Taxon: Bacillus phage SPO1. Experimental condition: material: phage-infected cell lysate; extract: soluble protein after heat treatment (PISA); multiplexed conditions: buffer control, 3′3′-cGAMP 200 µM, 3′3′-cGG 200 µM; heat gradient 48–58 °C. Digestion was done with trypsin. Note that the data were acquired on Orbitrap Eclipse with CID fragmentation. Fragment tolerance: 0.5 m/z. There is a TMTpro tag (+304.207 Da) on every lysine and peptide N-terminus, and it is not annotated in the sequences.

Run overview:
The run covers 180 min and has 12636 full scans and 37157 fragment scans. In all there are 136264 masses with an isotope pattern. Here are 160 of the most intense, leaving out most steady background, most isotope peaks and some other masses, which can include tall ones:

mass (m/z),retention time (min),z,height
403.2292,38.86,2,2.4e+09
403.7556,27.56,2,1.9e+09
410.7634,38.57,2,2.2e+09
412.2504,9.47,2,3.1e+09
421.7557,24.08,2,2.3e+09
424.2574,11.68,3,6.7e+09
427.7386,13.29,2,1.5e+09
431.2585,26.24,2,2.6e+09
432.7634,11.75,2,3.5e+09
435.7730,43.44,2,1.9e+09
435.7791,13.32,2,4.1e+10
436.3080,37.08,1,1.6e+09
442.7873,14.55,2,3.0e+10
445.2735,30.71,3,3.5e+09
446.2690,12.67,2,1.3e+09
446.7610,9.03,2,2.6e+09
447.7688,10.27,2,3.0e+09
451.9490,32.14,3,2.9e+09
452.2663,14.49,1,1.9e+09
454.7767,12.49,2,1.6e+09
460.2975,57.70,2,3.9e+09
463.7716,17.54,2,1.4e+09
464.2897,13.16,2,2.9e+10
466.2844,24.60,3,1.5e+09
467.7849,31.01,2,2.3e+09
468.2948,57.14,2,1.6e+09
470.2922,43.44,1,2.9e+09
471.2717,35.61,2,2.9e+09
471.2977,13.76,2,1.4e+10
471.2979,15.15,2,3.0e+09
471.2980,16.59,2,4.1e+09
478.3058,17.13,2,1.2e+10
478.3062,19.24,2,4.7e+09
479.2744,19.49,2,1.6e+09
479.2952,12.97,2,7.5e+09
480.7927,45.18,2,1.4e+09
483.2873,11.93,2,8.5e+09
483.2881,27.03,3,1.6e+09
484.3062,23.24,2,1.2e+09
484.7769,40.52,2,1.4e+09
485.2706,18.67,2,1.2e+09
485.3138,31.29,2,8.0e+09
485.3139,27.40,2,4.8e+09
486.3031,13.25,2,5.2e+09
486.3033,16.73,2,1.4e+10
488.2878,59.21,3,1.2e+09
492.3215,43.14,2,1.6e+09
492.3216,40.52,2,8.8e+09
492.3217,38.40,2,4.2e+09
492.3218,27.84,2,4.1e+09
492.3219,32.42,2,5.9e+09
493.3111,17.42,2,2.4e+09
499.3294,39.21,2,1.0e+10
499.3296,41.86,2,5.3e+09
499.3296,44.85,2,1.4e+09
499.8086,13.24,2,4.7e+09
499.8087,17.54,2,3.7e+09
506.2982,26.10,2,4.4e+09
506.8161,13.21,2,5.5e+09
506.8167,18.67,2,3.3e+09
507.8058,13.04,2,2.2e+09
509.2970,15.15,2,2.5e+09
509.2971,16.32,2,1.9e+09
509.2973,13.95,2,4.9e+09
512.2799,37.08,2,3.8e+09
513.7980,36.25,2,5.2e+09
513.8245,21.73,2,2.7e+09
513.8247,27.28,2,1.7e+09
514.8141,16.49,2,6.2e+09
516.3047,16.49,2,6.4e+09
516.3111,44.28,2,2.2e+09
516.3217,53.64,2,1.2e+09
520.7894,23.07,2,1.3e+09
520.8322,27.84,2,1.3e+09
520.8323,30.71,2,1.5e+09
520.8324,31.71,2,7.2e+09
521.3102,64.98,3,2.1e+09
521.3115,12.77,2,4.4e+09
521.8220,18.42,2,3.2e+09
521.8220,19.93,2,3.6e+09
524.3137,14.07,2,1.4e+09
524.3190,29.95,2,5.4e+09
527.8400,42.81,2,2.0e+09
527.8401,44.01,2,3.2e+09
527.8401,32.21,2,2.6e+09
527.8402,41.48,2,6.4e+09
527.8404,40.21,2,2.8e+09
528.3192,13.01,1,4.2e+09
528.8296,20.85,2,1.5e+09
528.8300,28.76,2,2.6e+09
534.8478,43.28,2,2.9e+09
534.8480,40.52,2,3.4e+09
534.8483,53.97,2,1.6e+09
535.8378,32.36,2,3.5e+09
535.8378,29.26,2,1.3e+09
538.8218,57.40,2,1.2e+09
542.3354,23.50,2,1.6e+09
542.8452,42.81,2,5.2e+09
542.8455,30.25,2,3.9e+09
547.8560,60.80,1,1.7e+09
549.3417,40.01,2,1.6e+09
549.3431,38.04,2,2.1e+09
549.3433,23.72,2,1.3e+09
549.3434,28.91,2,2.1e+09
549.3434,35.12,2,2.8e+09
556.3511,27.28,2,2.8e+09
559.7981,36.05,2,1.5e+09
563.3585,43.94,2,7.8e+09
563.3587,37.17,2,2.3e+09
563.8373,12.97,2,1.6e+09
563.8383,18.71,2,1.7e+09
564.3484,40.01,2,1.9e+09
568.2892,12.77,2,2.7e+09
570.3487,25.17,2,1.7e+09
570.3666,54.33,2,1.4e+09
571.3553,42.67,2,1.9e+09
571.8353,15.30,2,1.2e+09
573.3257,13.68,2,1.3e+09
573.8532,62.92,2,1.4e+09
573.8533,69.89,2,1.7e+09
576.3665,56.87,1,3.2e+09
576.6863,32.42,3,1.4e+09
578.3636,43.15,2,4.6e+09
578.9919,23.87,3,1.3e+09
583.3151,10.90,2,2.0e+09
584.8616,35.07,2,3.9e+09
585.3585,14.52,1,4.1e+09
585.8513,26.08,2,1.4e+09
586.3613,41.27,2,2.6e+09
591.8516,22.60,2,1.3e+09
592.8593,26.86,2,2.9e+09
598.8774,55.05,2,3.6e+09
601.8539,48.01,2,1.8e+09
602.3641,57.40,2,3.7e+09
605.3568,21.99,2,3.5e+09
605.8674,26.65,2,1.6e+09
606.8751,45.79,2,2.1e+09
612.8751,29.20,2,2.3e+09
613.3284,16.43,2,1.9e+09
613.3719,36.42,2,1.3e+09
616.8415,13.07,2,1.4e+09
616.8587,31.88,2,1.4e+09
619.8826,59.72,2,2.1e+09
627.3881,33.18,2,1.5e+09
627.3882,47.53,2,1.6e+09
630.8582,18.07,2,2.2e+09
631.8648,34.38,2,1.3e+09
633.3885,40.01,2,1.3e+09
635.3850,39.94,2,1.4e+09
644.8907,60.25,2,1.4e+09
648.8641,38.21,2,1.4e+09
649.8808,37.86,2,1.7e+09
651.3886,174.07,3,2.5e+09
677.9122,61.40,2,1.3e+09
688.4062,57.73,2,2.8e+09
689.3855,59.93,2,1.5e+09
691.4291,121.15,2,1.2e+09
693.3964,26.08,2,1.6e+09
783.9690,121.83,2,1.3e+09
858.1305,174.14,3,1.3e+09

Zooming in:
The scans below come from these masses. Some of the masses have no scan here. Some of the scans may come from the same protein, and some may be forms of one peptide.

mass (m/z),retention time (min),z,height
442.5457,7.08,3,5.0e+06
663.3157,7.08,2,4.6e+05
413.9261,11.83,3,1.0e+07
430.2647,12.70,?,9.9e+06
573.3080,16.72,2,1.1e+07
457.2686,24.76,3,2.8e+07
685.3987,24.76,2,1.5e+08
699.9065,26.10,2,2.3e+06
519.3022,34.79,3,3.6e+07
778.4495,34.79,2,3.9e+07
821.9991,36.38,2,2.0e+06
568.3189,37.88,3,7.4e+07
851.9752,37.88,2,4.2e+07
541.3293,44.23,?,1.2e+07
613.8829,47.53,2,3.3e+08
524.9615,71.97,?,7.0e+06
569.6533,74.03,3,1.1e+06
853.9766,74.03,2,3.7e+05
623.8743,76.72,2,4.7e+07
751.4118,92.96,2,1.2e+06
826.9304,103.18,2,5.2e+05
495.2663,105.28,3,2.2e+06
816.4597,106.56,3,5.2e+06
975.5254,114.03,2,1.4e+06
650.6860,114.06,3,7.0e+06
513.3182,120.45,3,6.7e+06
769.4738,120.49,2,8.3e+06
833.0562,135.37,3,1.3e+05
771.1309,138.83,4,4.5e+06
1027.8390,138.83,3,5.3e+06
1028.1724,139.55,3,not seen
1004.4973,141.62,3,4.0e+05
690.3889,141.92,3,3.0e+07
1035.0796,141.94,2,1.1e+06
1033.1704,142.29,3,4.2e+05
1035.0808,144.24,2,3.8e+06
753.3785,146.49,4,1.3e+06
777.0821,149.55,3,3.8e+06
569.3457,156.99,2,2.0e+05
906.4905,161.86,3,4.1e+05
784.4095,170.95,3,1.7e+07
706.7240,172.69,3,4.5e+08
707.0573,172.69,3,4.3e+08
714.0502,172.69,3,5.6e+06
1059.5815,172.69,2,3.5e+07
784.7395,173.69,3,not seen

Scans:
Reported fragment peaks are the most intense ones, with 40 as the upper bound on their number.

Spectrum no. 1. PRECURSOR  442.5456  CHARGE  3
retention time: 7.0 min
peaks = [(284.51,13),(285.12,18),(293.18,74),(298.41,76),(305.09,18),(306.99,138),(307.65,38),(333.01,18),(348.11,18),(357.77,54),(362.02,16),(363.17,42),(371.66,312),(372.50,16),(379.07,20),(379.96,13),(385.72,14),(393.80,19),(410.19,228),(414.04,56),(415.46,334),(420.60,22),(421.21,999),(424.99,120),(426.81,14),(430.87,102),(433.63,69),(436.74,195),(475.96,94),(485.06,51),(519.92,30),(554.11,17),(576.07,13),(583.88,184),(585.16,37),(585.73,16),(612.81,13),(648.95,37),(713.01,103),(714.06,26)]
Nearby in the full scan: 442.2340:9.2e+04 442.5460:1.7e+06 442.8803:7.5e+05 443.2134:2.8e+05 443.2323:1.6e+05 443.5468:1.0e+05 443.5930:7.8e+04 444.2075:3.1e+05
Ions assigned:
- 485.06: y3 +M[Dioxidation]M[Oxidation]R
- 583.88: y4 +V
- 713.01: y5 +E
- 475.96: b2 +GN
- 306.99: b3(2+) +H
- 371.66: b4(2+) +E
- 421.21: b5(2+) +V
- 585.16: a3
- 436.74: parent-H2O(3+)
- 714.06: y5 iso1
Best candidate: GNHEVM[Dioxidation]M[Oxidation]R, 0.90

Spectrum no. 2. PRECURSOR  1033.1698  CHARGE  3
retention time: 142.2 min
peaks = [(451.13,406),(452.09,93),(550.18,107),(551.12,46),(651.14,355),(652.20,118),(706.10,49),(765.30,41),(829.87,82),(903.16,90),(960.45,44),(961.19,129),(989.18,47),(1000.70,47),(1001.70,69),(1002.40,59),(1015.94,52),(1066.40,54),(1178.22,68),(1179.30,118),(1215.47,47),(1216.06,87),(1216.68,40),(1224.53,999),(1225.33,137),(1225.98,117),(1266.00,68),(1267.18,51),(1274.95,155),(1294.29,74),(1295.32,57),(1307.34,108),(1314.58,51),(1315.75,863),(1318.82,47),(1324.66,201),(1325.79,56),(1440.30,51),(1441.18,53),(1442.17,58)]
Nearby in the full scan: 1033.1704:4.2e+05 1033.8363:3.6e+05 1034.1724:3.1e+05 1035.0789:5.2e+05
Ions assigned:
- 451.13: y1 +K
- 550.18: y2 +V
- 651.14: y3 +T
- 829.87: y12(2+)
- 903.16: y13(2+) +F
- 960.45: y14(2+) +D
- 1178.22: b7
- 1224.53: b18(2+)
- 1274.95: b19(2+) +T
- 452.09: y1 iso1
- 551.12: y2 iso1
- 652.20: y3 iso1
Best candidate: EQNFQNLDFGM[Dioxidation]NNSEDNITVK, 0.30
Source protein: Gp27.9 (27.9, B6V2I8), if the peptide is right

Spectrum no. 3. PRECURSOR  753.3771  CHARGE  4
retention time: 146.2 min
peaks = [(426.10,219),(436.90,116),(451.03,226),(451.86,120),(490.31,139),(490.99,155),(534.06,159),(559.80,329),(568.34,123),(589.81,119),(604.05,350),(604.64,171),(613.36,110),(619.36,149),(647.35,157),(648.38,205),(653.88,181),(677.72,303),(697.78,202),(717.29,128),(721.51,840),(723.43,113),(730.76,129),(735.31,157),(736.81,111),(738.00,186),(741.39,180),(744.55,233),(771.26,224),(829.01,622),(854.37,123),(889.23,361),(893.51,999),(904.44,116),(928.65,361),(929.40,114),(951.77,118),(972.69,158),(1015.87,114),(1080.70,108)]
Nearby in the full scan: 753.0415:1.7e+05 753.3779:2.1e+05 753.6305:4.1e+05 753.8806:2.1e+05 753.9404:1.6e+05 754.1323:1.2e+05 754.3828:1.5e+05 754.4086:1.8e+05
Ions assigned:
- 771.26: y11(2+)
- 829.01: y12(2+) +D
- 893.51: y13(2+) +E
- 928.65: y14(2+) +A
- 972.69: y15(2+) +S
- 1015.87: y16(2+) +S
- 677.72: y16(3+)
- 1080.70: y17(2+) +E
- 735.31: b11(2+)
- 741.39: y4-NH3
Best candidate: YVNGLESSAEDM[Oxidation]SSSLFDAHVK, 0.99

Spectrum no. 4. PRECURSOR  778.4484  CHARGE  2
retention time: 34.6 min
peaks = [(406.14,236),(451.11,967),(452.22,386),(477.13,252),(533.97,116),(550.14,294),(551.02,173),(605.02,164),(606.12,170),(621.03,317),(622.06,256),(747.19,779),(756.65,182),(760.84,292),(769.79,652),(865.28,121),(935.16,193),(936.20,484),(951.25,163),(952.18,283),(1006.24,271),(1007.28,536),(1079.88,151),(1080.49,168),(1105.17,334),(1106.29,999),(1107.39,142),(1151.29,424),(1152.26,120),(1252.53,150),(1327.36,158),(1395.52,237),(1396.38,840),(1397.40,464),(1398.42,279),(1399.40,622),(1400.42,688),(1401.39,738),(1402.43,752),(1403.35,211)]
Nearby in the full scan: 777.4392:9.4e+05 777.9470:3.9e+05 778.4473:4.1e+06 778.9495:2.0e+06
Ions assigned:
- 451.11: y1 +K
- 550.14: y2 +V
- 621.03: y3 +A
- 951.25: y6 +SNE
- 406.14: b1 +T
- 477.13: b2 +A
- 533.97: b3 +G
- 605.02: b4 +A
- 935.16: b7 +SNE
- 1006.24: b8 +A
- 1105.17: b9 +V
- 452.22: y1 iso1
Best candidate: TAGASNEAVK, 0.99

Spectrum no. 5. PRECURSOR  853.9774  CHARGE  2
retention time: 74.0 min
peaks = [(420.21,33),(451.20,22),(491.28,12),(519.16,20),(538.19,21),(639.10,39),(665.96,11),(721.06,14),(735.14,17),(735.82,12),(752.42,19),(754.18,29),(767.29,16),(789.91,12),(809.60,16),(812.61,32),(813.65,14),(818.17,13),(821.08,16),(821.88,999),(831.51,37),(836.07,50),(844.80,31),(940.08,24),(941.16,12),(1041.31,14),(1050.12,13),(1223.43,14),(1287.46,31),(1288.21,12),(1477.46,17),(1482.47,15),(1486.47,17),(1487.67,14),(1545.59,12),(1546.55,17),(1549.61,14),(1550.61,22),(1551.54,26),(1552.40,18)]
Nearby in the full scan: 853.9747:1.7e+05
Ions assigned:
- 451.20: y1 +K
- 538.19: y2 +S
- 639.10: y3 +T
- 1287.46: y9
- 420.21: b1 +D
- 519.16: b2 +V
- 844.80: parent-H2O(2+)
Best candidate: DVM[Oxidation]TSTLTSK, 0.99

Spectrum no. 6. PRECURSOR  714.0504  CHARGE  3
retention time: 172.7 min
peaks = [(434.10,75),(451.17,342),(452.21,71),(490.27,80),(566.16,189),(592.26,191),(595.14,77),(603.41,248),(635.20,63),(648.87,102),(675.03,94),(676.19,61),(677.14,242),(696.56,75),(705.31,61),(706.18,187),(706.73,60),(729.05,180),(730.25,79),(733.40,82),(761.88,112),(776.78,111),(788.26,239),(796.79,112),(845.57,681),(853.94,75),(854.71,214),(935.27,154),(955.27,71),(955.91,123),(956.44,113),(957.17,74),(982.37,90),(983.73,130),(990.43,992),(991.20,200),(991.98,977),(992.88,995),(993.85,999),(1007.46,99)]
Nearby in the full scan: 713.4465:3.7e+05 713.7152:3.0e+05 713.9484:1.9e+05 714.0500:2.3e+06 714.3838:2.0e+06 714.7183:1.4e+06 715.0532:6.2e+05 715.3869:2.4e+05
Ions assigned:
- 451.17: y1 +K
- 566.16: y2 +D
- 729.05: y3 +Y
- 957.17: y5 +ID
- 603.41: y7(2+) +PE[Cation:Na]
- 677.14: y8(2+) +F
- 733.40: y9(2+) +I
- 853.94: y11(2+) +QL
- 675.03: b3 +EQL
- 788.26: b4 +I
- 935.27: b5 +F
- 592.26: b7(2+) +PE[Cation:Na]
- 648.87: b8(2+) +I
- 706.18: b9(2+) +D
- 845.57: b11(2+) +YD
- 452.21: y1 iso1
- 730.25: y3 iso1
Best candidate: EQLIFPEIDYDK, carrying a sodium ion in place of a proton (+21.982 Da) at an undetermined site, 0.90

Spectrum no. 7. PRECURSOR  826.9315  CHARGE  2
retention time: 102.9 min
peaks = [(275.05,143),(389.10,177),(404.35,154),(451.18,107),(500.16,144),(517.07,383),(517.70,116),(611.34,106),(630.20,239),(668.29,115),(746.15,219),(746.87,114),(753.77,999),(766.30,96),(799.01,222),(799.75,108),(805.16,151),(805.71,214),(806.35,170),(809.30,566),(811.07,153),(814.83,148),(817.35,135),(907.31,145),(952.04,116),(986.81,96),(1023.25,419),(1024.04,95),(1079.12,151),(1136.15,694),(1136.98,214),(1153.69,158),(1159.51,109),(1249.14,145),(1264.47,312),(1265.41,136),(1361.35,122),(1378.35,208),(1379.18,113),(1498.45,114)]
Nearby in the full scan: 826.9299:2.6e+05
Ions assigned:
- 275.05: y2 +QQ
- 389.10: y3 +N
- 517.07: y4 +Q
- 630.20: y5 +I
- 907.31: y7 +NY
- 404.35: b1 +V
- 746.15: b5
- 1023.25: b7 +NY
- 1264.47: b9 +IQ
- 1378.35: b10 +N
- 500.16: y4-NH3
- 1265.41: b9 iso1
- 1379.18: b10 iso1
Best candidate: VGDAVNYIQNQQ, 0.99

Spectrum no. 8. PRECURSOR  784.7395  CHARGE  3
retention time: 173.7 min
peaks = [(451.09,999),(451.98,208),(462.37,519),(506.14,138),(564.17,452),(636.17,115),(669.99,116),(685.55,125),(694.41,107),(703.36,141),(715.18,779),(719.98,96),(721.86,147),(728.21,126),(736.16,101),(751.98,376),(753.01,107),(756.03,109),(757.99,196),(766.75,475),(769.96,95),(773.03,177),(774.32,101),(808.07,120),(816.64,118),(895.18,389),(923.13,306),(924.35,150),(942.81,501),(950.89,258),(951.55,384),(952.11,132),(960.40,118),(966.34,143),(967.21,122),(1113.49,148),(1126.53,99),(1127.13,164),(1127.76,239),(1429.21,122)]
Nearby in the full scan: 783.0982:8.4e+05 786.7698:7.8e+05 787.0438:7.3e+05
Ions assigned:
- 451.09: y1 +K
- 564.17: y2 +L
- 462.37: y5(2+) +PDF
- 816.64: y11(2+)
- 960.40: y14(2+) +GND
- 966.34: b6
- 1113.49: b7 +F
- 715.18: b10(2+) +DNS
- 895.18: b13(2+) +PDF
- 951.55: b14(2+) +L
- 950.89: y14-H2O(2+)
- 451.98: y1 iso1
Best candidate: Q[Deamidated]GNDFVFDNSPDFLK, 0.50; else QGN[Deamidated]DFVFDNSPDFLK, 0.45

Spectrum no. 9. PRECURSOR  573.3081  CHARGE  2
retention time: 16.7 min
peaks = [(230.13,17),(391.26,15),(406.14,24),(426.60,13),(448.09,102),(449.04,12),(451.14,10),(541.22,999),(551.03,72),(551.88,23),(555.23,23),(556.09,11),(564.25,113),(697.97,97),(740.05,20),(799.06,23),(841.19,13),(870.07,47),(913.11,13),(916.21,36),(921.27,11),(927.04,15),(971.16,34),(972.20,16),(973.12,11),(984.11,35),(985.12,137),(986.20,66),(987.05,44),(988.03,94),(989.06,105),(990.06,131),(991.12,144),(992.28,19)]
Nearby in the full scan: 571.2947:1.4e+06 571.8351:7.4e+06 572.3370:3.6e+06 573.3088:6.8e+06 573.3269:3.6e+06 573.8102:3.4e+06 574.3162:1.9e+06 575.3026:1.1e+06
Ions assigned:
- 448.09: y4
- 406.14: b1 +T
- 697.97: b3 +YE
- 799.06: b4 +T
- 870.07: b5 +A
- 971.16: b6 +T
- 551.03: b2-H2O
- 541.22: a2
- 564.25: parent-H2O(2+)
- 449.04: y4 iso1
- 551.88: b2-H2O iso1
- 972.20: b6 iso1
Best candidate: TYETATR, 0.90

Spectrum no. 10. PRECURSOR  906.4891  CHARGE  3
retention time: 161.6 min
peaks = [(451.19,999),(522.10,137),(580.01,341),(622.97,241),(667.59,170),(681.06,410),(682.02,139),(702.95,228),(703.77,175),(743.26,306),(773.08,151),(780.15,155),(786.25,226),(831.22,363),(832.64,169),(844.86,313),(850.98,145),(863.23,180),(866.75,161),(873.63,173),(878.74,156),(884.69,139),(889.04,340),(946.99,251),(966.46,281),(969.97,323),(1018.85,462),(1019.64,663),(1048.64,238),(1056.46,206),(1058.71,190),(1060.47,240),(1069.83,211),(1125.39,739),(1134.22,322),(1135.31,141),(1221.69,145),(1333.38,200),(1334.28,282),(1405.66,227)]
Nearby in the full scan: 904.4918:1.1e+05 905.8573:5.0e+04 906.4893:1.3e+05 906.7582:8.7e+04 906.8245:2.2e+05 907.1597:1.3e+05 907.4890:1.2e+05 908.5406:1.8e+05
Ions assigned:
- 451.19: y1 +K
- 580.01: y2 +E
- 681.06: y3 +T
- 780.15: y4 +V
- 1333.38: b9
- 667.59: b9(2+)
- 702.95: b10(2+) +A
- 831.22: b12(2+) +QE
- 969.97: b14(2+) +M[Oxidation]E
- 1018.85: b15(2+) +V
- 1069.83: b16(2+) +T
- 1134.22: b17(2+) +E
- 863.23: y12-H2O(2+)
- 1060.47: b16-H2O(2+)
- 1056.46: y6 or b7-NH3
- 682.02: y3 iso1
Best candidate: QILISDVM[Oxidation]IAQEM[Oxidation]EVTEK, 0.90

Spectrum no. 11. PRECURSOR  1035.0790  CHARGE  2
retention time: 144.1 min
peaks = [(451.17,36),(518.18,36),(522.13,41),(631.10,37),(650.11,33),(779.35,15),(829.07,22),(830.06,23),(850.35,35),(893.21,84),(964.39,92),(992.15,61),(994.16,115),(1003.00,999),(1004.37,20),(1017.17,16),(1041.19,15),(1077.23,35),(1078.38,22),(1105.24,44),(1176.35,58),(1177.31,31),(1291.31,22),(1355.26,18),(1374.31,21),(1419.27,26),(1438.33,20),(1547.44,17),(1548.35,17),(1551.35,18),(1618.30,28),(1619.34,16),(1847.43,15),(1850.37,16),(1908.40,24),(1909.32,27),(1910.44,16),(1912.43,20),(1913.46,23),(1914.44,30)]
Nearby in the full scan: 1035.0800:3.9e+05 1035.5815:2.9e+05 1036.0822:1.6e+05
Ions assigned:
- 451.17: y1 +K
- 522.13: y2 +A
- 650.11: y3 +Q
- 850.35: y5 +AE
- 964.39: y6 +N
- 1176.35: y8 +VI
- 1291.31: y9 +D
- 518.18: b3 +GGV
- 631.10: b4 +I
- 893.21: b6 +M[Oxidation]D
- 992.15: b7 +V
- 1105.24: b8 +I
- 1419.27: b11 +NAE
- 1547.44: b12 +Q
- 1177.31: y8 iso1
- 1548.35: b12 iso1
Best candidate: GGVIM[Oxidation]DVINAEQAK, 0.99

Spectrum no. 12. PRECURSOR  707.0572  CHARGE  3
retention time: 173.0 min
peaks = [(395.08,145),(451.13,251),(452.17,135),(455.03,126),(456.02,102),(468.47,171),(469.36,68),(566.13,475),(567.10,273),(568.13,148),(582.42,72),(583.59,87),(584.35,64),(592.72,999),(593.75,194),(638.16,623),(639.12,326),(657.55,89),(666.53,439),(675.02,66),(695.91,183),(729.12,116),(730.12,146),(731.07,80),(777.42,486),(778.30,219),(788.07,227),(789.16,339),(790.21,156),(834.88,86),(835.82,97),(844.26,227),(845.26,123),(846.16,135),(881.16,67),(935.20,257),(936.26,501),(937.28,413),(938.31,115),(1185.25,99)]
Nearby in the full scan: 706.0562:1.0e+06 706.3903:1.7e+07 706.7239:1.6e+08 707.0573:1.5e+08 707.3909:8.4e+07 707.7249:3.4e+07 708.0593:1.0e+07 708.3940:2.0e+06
Ions assigned:
- 451.13: y1 +K
- 566.13: y2 +D
- 729.12: y3 +Y
- 844.26: y4 +D
- 592.72: y7(2+) +PEI
- 675.02: b3 +EQL
- 638.16: b8(2+)
- 583.59: y7-NH3(2+) or y7-H2O(2+)
- 845.26: y4 iso1
Best candidate: EQLIFPEIDYDK via the M+1 peak, 0.70; else EQ[Deamidated]LIFPEIDYDK, 0.30

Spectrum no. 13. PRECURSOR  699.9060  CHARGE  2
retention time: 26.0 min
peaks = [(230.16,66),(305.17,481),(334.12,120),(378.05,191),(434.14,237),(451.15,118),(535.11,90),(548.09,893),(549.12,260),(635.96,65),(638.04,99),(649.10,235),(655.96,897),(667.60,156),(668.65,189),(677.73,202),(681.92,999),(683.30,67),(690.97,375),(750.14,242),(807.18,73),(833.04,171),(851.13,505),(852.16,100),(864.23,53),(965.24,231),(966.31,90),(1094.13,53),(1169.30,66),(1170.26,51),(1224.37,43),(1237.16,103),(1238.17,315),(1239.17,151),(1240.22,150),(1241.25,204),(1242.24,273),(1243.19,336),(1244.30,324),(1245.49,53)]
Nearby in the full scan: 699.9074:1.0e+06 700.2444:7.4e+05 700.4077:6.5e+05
Ions assigned:
- 451.15: y1 +K
- 548.09: y2 +P
- 864.23: y5 +NTT
- 965.24: y6 +T
- 535.11: b2 +ET
- 851.13: b5 +NTT
- 833.04: b5-H2O
- 434.14: b1 or y1-NH3
- 649.10: b3 or y3
- 750.14: y4 or b4
- 690.97: parent-H2O(2+)
- 549.12: y2 iso1
- 852.16: b5 iso1
- 966.31: y6 iso1
Best candidate: ETNTTPK, 0.99

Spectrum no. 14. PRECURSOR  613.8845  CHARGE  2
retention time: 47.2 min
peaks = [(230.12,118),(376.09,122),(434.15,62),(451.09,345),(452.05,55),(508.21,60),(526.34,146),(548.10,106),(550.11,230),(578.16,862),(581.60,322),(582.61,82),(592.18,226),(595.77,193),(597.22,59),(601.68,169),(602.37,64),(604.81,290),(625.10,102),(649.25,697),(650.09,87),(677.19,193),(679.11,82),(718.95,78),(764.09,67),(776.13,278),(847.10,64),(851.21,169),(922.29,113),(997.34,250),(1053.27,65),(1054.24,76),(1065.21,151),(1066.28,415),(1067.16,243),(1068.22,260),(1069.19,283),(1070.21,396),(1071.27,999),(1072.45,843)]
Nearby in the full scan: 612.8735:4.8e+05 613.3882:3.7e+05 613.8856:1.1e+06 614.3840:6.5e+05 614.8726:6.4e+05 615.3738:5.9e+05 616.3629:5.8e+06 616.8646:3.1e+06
Ions assigned: -
Best candidate: no reliable match

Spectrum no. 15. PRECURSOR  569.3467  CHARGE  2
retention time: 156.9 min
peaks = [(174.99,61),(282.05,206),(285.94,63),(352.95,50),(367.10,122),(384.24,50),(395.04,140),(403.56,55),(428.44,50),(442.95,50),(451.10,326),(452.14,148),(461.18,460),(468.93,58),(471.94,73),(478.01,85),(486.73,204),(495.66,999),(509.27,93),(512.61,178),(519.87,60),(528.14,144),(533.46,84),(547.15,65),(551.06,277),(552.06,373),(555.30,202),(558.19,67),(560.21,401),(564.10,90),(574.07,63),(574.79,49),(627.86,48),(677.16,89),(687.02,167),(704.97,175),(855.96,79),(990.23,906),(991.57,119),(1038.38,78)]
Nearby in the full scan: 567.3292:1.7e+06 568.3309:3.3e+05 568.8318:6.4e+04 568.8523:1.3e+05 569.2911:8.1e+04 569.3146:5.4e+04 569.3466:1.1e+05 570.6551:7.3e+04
Ions assigned: -
Best candidate: not identified

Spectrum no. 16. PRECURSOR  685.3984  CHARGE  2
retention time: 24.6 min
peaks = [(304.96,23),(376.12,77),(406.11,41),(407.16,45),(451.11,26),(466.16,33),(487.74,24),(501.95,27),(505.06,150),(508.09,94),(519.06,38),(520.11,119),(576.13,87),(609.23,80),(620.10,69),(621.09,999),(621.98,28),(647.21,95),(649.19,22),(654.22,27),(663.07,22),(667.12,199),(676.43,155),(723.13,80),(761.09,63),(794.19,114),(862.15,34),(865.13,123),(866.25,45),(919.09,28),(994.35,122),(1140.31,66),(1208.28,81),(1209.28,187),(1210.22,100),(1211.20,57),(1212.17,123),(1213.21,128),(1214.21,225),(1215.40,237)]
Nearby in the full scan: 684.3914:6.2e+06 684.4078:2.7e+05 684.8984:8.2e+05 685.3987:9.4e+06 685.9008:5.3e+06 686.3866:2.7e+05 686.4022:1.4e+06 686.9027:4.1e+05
Ions assigned:
- 451.11: y1 +K
- 508.09: y2 +G
- 609.23: y3 +T
- 723.13: y4 +N
- 794.19: y5 +A
- 865.13: y6 +A
- 994.35: y7 +E
- 376.12: b1 +A
- 505.06: b2 +E
- 576.13: b3 +A
- 647.21: b4 +A
- 761.09: b5 +N
- 862.15: b6 +T
- 919.09: b7 +G
- 676.43: parent-H2O(2+)
- 866.25: y6 iso1
Best candidate: AEAANTGK, 0.99

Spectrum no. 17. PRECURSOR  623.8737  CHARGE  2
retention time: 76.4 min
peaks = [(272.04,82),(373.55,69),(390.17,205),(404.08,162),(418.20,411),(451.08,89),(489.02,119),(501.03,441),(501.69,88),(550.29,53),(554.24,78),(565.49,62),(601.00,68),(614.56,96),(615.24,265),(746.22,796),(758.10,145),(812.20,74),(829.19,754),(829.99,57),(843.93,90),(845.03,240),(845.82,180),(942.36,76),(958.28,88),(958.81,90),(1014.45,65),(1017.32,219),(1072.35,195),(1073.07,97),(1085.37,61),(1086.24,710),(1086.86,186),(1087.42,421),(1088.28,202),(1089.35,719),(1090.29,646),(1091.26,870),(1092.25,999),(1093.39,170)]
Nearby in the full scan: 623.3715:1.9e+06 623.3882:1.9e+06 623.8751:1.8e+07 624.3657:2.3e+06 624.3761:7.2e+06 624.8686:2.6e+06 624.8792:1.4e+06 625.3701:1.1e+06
Ions assigned:
- 501.03: y4
- 758.10: y6 +QE
- 829.19: y7 +A
- 418.20: b1 +I
- 489.02: b2 +A
- 746.22: b4 +QE
- 845.03: b5 +V
- 958.28: b6 +I
- 1072.35: b7 +N
- 272.04: y2-NH3
- 812.20: y7-NH3
- 390.17: a1
- 614.56: parent-H2O(2+)
- 829.99: y7 iso1
Best candidate: IAQEVINR, 0.98

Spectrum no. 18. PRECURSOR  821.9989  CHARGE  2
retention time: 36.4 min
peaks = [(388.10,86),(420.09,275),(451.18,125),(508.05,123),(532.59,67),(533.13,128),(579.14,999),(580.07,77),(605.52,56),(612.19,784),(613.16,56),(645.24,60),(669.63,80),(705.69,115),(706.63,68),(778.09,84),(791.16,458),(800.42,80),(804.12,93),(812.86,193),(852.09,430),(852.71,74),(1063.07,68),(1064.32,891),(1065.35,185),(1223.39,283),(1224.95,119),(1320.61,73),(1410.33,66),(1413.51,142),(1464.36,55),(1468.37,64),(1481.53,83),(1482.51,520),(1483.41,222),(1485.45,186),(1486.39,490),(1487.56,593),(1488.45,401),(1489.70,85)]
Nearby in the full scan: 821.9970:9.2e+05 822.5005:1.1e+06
Ions assigned:
- 451.18: y1 +K
- 508.05: y2 +G
- 579.14: y3 +A
- 791.16: y5 +PD
- 1223.39: y6 +K
- 612.19: y6(2+)
- 420.09: b1 +D
- 852.09: b2 +K
- 1064.32: b4 +PD
- 532.59: b4(2+)
- 812.86: parent-H2O(2+)
- 580.07: y3 iso1
- 1065.35: b4 iso1
Best candidate: DKPDAGK, 0.95

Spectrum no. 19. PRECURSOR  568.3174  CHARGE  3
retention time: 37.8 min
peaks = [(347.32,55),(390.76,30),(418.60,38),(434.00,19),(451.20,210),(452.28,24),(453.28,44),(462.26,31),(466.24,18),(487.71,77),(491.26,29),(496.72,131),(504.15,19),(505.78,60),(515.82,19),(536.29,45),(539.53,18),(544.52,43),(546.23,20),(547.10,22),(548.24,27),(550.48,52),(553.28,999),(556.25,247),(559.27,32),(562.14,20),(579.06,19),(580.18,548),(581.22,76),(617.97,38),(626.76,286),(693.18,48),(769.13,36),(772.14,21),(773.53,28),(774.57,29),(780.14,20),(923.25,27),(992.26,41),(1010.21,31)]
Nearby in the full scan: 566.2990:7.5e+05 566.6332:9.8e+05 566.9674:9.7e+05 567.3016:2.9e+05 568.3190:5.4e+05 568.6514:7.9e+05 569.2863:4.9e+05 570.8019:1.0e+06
Ions assigned:
- 451.20: y1 +K
- 580.18: y2 +E
- 693.18: y3 +I
- 418.60: b5(2+)
- 923.25: b6 +S
- 462.26: b6(2+)
- 1010.21: b7 +S
- 505.78: b7(2+)
- 626.76: b9(2+) +IE
- 496.72: b7-H2O(2+)
- 553.28: b8-H2O(2+)
- 452.28: y1 iso1
- 581.22: y2 iso1
Best candidate: TQTNSSSIEK, 0.99

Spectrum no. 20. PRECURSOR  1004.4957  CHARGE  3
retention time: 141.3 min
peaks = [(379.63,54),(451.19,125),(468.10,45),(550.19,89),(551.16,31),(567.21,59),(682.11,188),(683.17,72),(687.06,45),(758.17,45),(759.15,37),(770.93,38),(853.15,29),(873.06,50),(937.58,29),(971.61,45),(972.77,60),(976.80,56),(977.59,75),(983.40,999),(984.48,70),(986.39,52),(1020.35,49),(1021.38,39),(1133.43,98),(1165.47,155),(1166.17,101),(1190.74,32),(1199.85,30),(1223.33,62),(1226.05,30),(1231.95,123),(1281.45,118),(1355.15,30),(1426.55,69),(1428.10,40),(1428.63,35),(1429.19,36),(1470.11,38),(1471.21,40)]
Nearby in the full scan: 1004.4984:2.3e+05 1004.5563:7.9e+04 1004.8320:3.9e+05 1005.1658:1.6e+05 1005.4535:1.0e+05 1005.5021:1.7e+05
Ions assigned:
- 451.19: y1 +K
- 550.19: y2 +V
- 687.06: y3 +H
- 758.17: y4 +A
- 379.63: y4(2+)
- 1020.35: y6 +FD
- 1133.43: y7 +L
- 1165.47: y19(2+)
- 468.10: b1 +Y
- 682.11: b3 +VN[Deamidated]
- 1231.95: b20(2+)
- 1281.45: b21(2+) +V
- 551.16: y2 iso1
- 683.17: b3 iso1
- 1021.38: y6 iso1
Best candidate: YVN[Deamidated]GLESSAEDM[Oxidation]SSSLFDAHVK, 0.90

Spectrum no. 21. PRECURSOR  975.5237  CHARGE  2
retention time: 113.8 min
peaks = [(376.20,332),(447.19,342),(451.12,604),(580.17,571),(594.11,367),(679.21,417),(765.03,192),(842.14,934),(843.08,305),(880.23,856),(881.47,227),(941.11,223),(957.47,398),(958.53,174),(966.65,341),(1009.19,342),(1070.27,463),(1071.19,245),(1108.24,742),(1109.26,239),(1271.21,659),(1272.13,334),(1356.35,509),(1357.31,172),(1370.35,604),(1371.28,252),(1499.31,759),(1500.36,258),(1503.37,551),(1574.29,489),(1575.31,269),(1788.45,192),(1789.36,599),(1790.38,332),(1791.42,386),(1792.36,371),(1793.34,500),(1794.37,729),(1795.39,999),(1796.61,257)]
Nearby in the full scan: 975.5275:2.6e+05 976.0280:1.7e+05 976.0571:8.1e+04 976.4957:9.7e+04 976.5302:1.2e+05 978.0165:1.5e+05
Ions assigned:
- 451.12: y1 +K
- 580.17: y2 +E
- 679.21: y3 +V
- 842.14: y4 +Y
- 941.11: y5 +V
- 1070.27: y6 +E
- 1356.35: y9 +GND
- 1503.37: y10 +F
- 376.20: b1 +A
- 447.19: b2 +A
- 594.11: b3 +F
- 765.03: b5 +GN
- 880.23: b6 +D
- 1009.19: b7 +E
- 1108.24: b8 +V
- 1271.21: b9 +Y
- 1370.35: b10 +V
- 1499.31: b11 +E
- 966.65: parent-H2O(2+)
- 843.08: y4 iso1
- 1071.19: y6 iso1
- 1109.26: b8 iso1
- 1272.13: b9 iso1
- 1357.31: y9 iso1
- 1371.28: b10 iso1
- 1500.36: b11 iso1
Best candidate: AAFGNDEVYVEK, 0.99

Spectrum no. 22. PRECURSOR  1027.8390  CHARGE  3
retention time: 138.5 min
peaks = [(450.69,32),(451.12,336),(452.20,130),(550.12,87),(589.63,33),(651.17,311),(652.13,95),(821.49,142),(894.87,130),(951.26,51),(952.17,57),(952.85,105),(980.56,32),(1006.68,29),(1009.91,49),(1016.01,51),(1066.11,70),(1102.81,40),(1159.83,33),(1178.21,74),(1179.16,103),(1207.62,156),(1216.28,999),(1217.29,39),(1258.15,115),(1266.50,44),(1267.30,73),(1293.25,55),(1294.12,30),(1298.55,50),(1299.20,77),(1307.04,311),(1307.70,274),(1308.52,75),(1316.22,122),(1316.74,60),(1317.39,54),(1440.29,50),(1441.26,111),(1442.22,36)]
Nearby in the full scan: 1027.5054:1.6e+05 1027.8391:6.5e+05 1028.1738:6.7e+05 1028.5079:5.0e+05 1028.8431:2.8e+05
Ions assigned:
- 451.12: y1 +K
- 550.12: y2 +V
- 651.17: y3 +T
- 821.49: y12(2+)
- 894.87: y13(2+) +F
- 952.85: y14(2+) +D
- 951.26: b5
- 589.63: b7(2+) +NL
- 1216.28: b18(2+)
- 1266.50: b19(2+) +T
- 1316.22: b20(2+) +V
- 1307.04: b20-H2O(2+)
- 452.20: y1 iso1
- 652.13: y3 iso1
Best candidate: EQNFQNLDFGM[Oxidation]NNSEDNITVK, 0.90
Source protein: Gp27.9 (27.9, B6V2I8)

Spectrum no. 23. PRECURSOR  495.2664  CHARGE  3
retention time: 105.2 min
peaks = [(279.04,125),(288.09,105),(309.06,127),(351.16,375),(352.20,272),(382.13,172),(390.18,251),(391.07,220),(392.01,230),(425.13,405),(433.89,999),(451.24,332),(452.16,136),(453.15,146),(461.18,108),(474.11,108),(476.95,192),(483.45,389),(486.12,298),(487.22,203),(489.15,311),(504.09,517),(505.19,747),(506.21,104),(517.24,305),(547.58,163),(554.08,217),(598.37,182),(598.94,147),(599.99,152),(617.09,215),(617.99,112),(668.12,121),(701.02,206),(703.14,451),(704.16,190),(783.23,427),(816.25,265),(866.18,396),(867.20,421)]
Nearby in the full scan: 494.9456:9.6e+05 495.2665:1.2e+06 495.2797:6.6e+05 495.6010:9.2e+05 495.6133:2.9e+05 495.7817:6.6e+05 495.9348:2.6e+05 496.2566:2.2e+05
Ions assigned:
- 288.09: y2 +IR
- 425.13: y3 +H
- 554.08: y4 +E
- 351.16: y5(2+) +F
- 816.25: y6 +D
- 505.19: b2 +SI
- 668.12: b3 +Y
- 783.23: b4 +D
- 598.94: b7(2+) +FEH
- 392.01: b1 or b4(2+)
- 489.15: parent-H2O(3+)
- 506.21: b2 iso1
Best candidate: SIYDFEHIR, 0.99

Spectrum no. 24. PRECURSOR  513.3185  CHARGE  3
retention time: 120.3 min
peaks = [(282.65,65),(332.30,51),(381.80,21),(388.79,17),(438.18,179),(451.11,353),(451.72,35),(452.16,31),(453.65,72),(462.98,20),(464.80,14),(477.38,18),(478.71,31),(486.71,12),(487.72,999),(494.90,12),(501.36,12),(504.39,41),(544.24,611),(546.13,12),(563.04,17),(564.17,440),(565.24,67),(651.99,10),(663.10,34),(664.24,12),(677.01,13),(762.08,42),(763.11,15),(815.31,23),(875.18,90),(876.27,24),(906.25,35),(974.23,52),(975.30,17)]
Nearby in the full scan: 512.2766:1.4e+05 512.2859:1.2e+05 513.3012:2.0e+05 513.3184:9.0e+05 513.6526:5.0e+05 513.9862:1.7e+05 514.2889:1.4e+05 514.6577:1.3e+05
Ions assigned:
- 451.11: y1 +K
- 564.17: y2 +I
- 282.65: y2(2+)
- 663.10: y3 +V
- 762.08: b4
- 875.18: b5 +L
- 438.18: b5(2+)
- 974.23: b6 +V
- 487.72: b6(2+)
- 544.24: b7(2+) +I
- 478.71: b6-H2O(2+)
- 565.24: y2 iso1
- 664.24: y3 iso1
- 763.11: b4 iso1
- 876.27: b5 iso1
- 975.30: b6 iso1
Best candidate: ENVDLVIK, 0.99

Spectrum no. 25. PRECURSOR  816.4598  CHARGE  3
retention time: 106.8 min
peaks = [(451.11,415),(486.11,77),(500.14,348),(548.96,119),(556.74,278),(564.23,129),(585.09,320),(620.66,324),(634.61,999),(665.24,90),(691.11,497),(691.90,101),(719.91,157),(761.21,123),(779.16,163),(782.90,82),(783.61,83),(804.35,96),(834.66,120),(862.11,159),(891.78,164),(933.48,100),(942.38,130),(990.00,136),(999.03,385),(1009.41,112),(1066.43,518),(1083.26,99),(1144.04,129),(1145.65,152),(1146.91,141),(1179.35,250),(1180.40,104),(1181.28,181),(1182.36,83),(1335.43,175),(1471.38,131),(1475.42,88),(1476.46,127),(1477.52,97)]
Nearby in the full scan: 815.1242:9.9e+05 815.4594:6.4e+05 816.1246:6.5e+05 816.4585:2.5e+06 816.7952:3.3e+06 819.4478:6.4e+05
Ions assigned:
- 451.11: y1 +K
- 564.23: y2 +I
- 665.24: y3 +T
- 779.16: y4 +N
- 1009.41: y6 +TE
- 1066.43: y7 +G
- 1179.35: y8 +I
- 1335.43: y10 +GV
- 862.11: b5
- 500.14: b6(2+) +H
- 556.74: b7(2+) +I
- 585.09: b8(2+) +G
- 634.61: b9(2+) +V
- 691.11: b10(2+) +I
- 719.91: b11(2+) +G
- 834.66: b13(2+) +TE
- 891.78: b14(2+) +N
- 942.38: b15(2+) +T
- 990.00: b16-H2O(2+)
- 761.21: y4-H2O or b12-H2O(2+)
- 999.03: b16(2+) or b6
- 1180.40: y8 iso1
Best candidate: VTDNQHIGVIGTENTIK, 0.99

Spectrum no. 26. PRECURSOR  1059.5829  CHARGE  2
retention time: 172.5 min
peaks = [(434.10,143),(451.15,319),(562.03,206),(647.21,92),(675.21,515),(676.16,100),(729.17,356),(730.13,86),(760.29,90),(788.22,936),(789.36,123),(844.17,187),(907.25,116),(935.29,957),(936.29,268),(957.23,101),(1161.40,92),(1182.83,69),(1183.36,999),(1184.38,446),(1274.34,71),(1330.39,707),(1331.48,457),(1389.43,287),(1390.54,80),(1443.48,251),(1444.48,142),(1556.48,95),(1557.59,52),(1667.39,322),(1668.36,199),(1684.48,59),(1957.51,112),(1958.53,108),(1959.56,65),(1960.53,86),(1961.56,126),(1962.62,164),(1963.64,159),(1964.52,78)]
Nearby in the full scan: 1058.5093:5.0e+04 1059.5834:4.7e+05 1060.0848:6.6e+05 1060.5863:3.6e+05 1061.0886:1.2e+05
Relative to scan 6, the neutral mass is about 21.98 Da lighter. Shared peaks include that scan's b3, b4, b5, y1, y3 and y5.
Ions assigned:
- 451.15: y1 +K
- 729.17: y3 +YD
- 844.17: y4 +D
- 957.23: y5 +I
- 1183.36: y7 +PE
- 1330.39: y8 +F
- 1443.48: y9 +I
- 1556.48: y10 +L
- 1684.48: y11 +Q
- 434.10: b1 +E
- 562.03: b2 +Q
- 675.21: b3 +L
- 788.22: b4 +I
- 935.29: b5 +F
- 1161.40: b7 +PE
- 1274.34: b8 +I
- 1389.43: b9 +D
- 647.21: a3
- 760.29: a4
- 907.25: a5
- 676.16: b3 iso1
- 730.13: y3 iso1
- 789.36: b4 iso1
- 936.29: b5 iso1
- 1184.38: y7 iso1
- 1331.48: y8 iso1
- 1390.54: b9 iso1
- 1444.48: y9 iso1
- 1557.59: y10 iso1
Best candidate: EQLIFPEIDYDK, 0.99

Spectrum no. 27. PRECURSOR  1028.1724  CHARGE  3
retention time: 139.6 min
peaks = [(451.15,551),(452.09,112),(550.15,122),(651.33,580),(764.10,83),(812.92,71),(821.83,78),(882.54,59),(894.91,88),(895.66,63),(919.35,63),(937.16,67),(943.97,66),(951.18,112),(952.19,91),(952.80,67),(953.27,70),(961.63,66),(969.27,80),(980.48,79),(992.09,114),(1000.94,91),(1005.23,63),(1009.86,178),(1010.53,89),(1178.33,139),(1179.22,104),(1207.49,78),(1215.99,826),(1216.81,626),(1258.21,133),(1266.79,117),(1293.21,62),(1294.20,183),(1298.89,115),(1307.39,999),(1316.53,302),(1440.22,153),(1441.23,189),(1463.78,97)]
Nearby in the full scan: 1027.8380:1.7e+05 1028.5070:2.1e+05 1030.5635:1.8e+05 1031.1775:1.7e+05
Ions assigned:
- 451.15: y1 +K
- 550.15: y2 +V
- 651.33: y3 +T
- 764.10: y4 +I
- 821.83: y12(2+)
- 894.91: y13(2+) +F
- 952.80: y14(2+) +D
- 951.18: b5
- 1178.33: b7 +NL
- 1293.21: b8 +D
- 1440.22: b9 +F
- 937.16: b13(2+)
- 980.48: b14(2+) +S
- 1215.99: b18(2+)
- 1266.79: b19(2+) +T
- 1316.53: b20(2+) +V
- 452.09: y1 iso1
- 1179.22: b7 iso1
Best candidate: EQNFQNLDFGM[Oxidation]NNSEDNITVK via the M+1 peak, 0.85
Source protein: Gp27.9 (27.9, B6V2I8)

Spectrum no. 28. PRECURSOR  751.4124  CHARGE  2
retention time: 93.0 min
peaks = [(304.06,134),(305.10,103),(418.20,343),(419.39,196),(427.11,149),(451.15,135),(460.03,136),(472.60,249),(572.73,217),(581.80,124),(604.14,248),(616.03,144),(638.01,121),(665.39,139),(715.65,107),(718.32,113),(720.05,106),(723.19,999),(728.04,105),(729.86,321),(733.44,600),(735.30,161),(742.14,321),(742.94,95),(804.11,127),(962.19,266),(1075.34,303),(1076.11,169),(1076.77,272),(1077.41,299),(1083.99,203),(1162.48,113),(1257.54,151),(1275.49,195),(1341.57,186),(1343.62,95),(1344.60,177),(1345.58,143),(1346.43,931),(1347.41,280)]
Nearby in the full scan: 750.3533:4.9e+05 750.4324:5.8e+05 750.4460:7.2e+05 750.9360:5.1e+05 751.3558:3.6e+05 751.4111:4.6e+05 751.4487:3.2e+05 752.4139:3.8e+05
Ions assigned:
- 427.11: y4
- 418.20: b1 +I
- 804.11: b4 +EEQ
- 962.19: b6 +TG
- 1075.34: b7 +I
- 1162.48: b8 +S
- 1275.49: b9 +L
- 1346.43: b10 +A
- 1257.54: b9-H2O
- 742.14: parent-H2O(2+)
- 1347.41: b10 iso1
Best candidate: IEEQTGISLAH, 0.99
Source protein: Gp27.9 (27.9, B6V2I8)

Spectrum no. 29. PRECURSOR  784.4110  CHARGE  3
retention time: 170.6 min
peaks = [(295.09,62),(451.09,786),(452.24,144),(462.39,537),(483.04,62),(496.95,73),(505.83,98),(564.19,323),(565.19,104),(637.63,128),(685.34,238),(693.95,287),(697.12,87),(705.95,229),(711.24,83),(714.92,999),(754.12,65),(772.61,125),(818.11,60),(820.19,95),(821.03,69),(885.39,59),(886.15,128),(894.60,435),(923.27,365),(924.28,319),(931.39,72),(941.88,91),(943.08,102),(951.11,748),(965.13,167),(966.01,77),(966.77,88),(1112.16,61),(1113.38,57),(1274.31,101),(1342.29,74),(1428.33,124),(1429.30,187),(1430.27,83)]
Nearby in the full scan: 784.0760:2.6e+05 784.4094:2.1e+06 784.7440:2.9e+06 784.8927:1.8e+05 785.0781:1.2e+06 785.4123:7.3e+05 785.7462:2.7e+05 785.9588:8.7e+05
Ions assigned:
- 451.09: y1 +K
- 564.19: y2 +L
- 711.24: y3 +F
- 923.27: y5 +PD
- 462.39: y5(2+)
- 505.83: y6(2+) +S
- 693.95: y9(2+) +FDN
- 931.39: y13(2+)
- 965.13: b6
- 483.04: b6(2+)
- 1428.33: b10
- 714.92: b10(2+)
- 894.60: b13(2+) +PDF
- 951.11: b14(2+) +L
- 754.12: b11-H2O(2+)
- 885.39: b13-H2O(2+)
- 941.88: b14-H2O(2+)
- 452.24: y1 iso1
- 565.19: y2 iso1
- 966.01: b6 iso1
Best candidate: QGNDFVFDNSPDFLK, 0.99

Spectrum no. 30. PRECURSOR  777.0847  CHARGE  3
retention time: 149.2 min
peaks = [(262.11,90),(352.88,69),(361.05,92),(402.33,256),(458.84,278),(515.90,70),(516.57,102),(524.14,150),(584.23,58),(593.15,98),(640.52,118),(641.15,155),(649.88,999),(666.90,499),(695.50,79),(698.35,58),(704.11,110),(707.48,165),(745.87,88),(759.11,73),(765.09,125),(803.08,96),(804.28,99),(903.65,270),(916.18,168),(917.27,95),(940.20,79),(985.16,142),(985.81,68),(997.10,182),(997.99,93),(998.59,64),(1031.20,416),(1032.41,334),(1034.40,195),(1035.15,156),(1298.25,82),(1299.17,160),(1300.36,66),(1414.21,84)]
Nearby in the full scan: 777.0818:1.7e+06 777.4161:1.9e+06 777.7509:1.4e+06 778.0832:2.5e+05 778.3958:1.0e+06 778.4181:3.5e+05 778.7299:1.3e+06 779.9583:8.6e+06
Ions assigned:
- 361.05: y3 +VSR
- 524.14: y4 +Y
- 940.20: y8
- 997.10: y9 +G
- 1298.25: y12 +PGF
- 649.88: y12(2+)
- 707.48: y13(2+) +D
- 704.11: b4
- 803.08: b5 +V
- 916.18: b6 +I
- 1031.20: b7 +D
- 593.15: b9(2+) +PG
- 666.90: b10(2+) +F
- 695.50: b11(2+) +G
- 745.87: b12(2+) +T
- 903.65: b15(2+) +TDV
- 985.16: b16(2+) +Y
- 1034.40: b17(2+) +V
- 640.52: y12-H2O(2+)
- 804.28: y15-H2O(2+)
- 584.23: b9-H2O(2+)
- 917.27: b6 iso1
- 997.99: y9 iso1
Best candidate: QTVAVIDPGFGTTDVYVSR, 0.99
Source protein: Gp27.9 (27.9, B6V2I8)

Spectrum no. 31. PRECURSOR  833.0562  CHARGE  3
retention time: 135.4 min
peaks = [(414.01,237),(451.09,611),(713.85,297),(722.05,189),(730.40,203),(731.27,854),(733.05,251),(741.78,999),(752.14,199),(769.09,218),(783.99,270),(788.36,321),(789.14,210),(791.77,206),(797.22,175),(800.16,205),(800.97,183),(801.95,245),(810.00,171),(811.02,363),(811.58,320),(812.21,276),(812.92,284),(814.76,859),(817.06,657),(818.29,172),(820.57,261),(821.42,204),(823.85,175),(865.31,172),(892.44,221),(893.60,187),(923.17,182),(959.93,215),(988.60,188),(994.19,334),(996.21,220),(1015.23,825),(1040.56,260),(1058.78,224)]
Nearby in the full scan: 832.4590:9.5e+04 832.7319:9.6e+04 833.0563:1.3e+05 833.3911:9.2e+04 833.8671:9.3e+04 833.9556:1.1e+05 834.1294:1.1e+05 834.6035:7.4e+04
Ions assigned: -
Best candidate: no reliable match

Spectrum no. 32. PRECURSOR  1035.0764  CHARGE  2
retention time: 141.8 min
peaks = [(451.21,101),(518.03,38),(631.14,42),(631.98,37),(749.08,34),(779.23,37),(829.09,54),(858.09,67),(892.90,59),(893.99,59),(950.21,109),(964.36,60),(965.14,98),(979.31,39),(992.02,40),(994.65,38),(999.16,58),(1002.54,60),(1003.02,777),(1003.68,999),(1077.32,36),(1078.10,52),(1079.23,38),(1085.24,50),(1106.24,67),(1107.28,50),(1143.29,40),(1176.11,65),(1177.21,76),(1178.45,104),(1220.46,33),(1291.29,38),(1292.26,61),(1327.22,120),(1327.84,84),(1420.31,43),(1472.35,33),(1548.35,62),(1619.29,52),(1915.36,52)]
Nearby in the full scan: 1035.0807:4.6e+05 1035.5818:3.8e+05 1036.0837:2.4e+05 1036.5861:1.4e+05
Ions assigned:
- 451.21: y1 +K
Best candidate: GGVIM[Oxidation]DVINAEQAK, 0.90

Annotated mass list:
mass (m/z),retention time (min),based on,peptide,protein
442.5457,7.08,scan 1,GNHEVM[Dioxidation]M[Oxidation]R,-
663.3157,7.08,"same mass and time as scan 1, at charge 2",GNHEVM[Dioxidation]M[Oxidation]R,-
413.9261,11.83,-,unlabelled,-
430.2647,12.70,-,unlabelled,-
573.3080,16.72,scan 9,TYETATR,-
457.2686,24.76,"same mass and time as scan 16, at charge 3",AEAANTGK,-
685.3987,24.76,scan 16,AEAANTGK,-
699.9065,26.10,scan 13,ETNTTPK,-
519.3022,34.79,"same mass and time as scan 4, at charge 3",TAGASNEAVK,-
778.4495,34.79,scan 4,TAGASNEAVK,-
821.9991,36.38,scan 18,DKPDAGK,-
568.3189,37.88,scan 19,TQTNSSSIEK,-
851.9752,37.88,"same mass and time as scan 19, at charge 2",TQTNSSSIEK,-
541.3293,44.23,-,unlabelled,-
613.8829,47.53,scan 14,unlabelled,-
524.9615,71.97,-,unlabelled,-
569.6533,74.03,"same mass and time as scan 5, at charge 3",DVM[Oxidation]TSTLTSK,-
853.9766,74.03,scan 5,DVM[Oxidation]TSTLTSK,-
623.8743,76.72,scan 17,IAQEVINR,-
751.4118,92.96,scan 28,IEEQTGISLAH,Gp27.9 (B6V2I8)
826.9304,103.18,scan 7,VGDAVNYIQNQQ,-
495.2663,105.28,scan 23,SIYDFEHIR,-
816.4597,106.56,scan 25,VTDNQHIGVIGTENTIK,-
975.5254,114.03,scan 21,AAFGNDEVYVEK,-
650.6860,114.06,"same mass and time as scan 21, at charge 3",AAFGNDEVYVEK,-
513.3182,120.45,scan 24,ENVDLVIK,-
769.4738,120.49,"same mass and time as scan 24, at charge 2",ENVDLVIK,-
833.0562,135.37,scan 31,unlabelled,-
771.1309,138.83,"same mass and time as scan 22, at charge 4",EQNFQNLDFGM[Oxidation]NNSEDNITVK,Gp27.9 (B6V2I8)
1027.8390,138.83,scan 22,EQNFQNLDFGM[Oxidation]NNSEDNITVK,Gp27.9 (B6V2I8)
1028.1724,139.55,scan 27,EQNFQNLDFGM[Oxidation]NNSEDNITVK via the M+1 peak,Gp27.9 (B6V2I8)
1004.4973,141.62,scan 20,YVN[Deamidated]GLESSAEDM[Oxidation]SSSLFDAHVK,-
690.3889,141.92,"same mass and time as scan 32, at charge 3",GGVIM[Oxidation]DVINAEQAK,-
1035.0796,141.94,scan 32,GGVIM[Oxidation]DVINAEQAK,-
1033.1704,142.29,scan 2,EQNFQNLDFGM[Dioxidation]NNSEDNITVK (only a guess),"Gp27.9 (B6V2I8), if the peptide is right"
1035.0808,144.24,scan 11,GGVIM[Oxidation]DVINAEQAK,-
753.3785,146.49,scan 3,YVNGLESSAEDM[Oxidation]SSSLFDAHVK,-
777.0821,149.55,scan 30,QTVAVIDPGFGTTDVYVSR,Gp27.9 (B6V2I8)
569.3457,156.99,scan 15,unlabelled,-
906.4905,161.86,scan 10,QILISDVM[Oxidation]IAQEM[Oxidation]EVTEK,-
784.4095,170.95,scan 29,QGNDFVFDNSPDFLK,-
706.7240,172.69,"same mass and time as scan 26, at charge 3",EQLIFPEIDYDK,-
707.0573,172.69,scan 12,EQLIFPEIDYDK via the M+1 peak (uncertain),-
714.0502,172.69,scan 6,EQLIFPEIDYDK + a sodium ion in place of a proton (+21.982 Da) (site open),-
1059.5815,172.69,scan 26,EQLIFPEIDYDK,-
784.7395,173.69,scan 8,Q[Deamidated]GNDFVFDNSPDFLK (site uncertain),-

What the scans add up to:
- Scans 22, 27, 28 and 30: 3 peptides of Gp27.9 (27.9, B6V2I8). These scans cover residues 34-54, 186-204 and 231-241 of its 339 residues. Scan 2 may belong here too.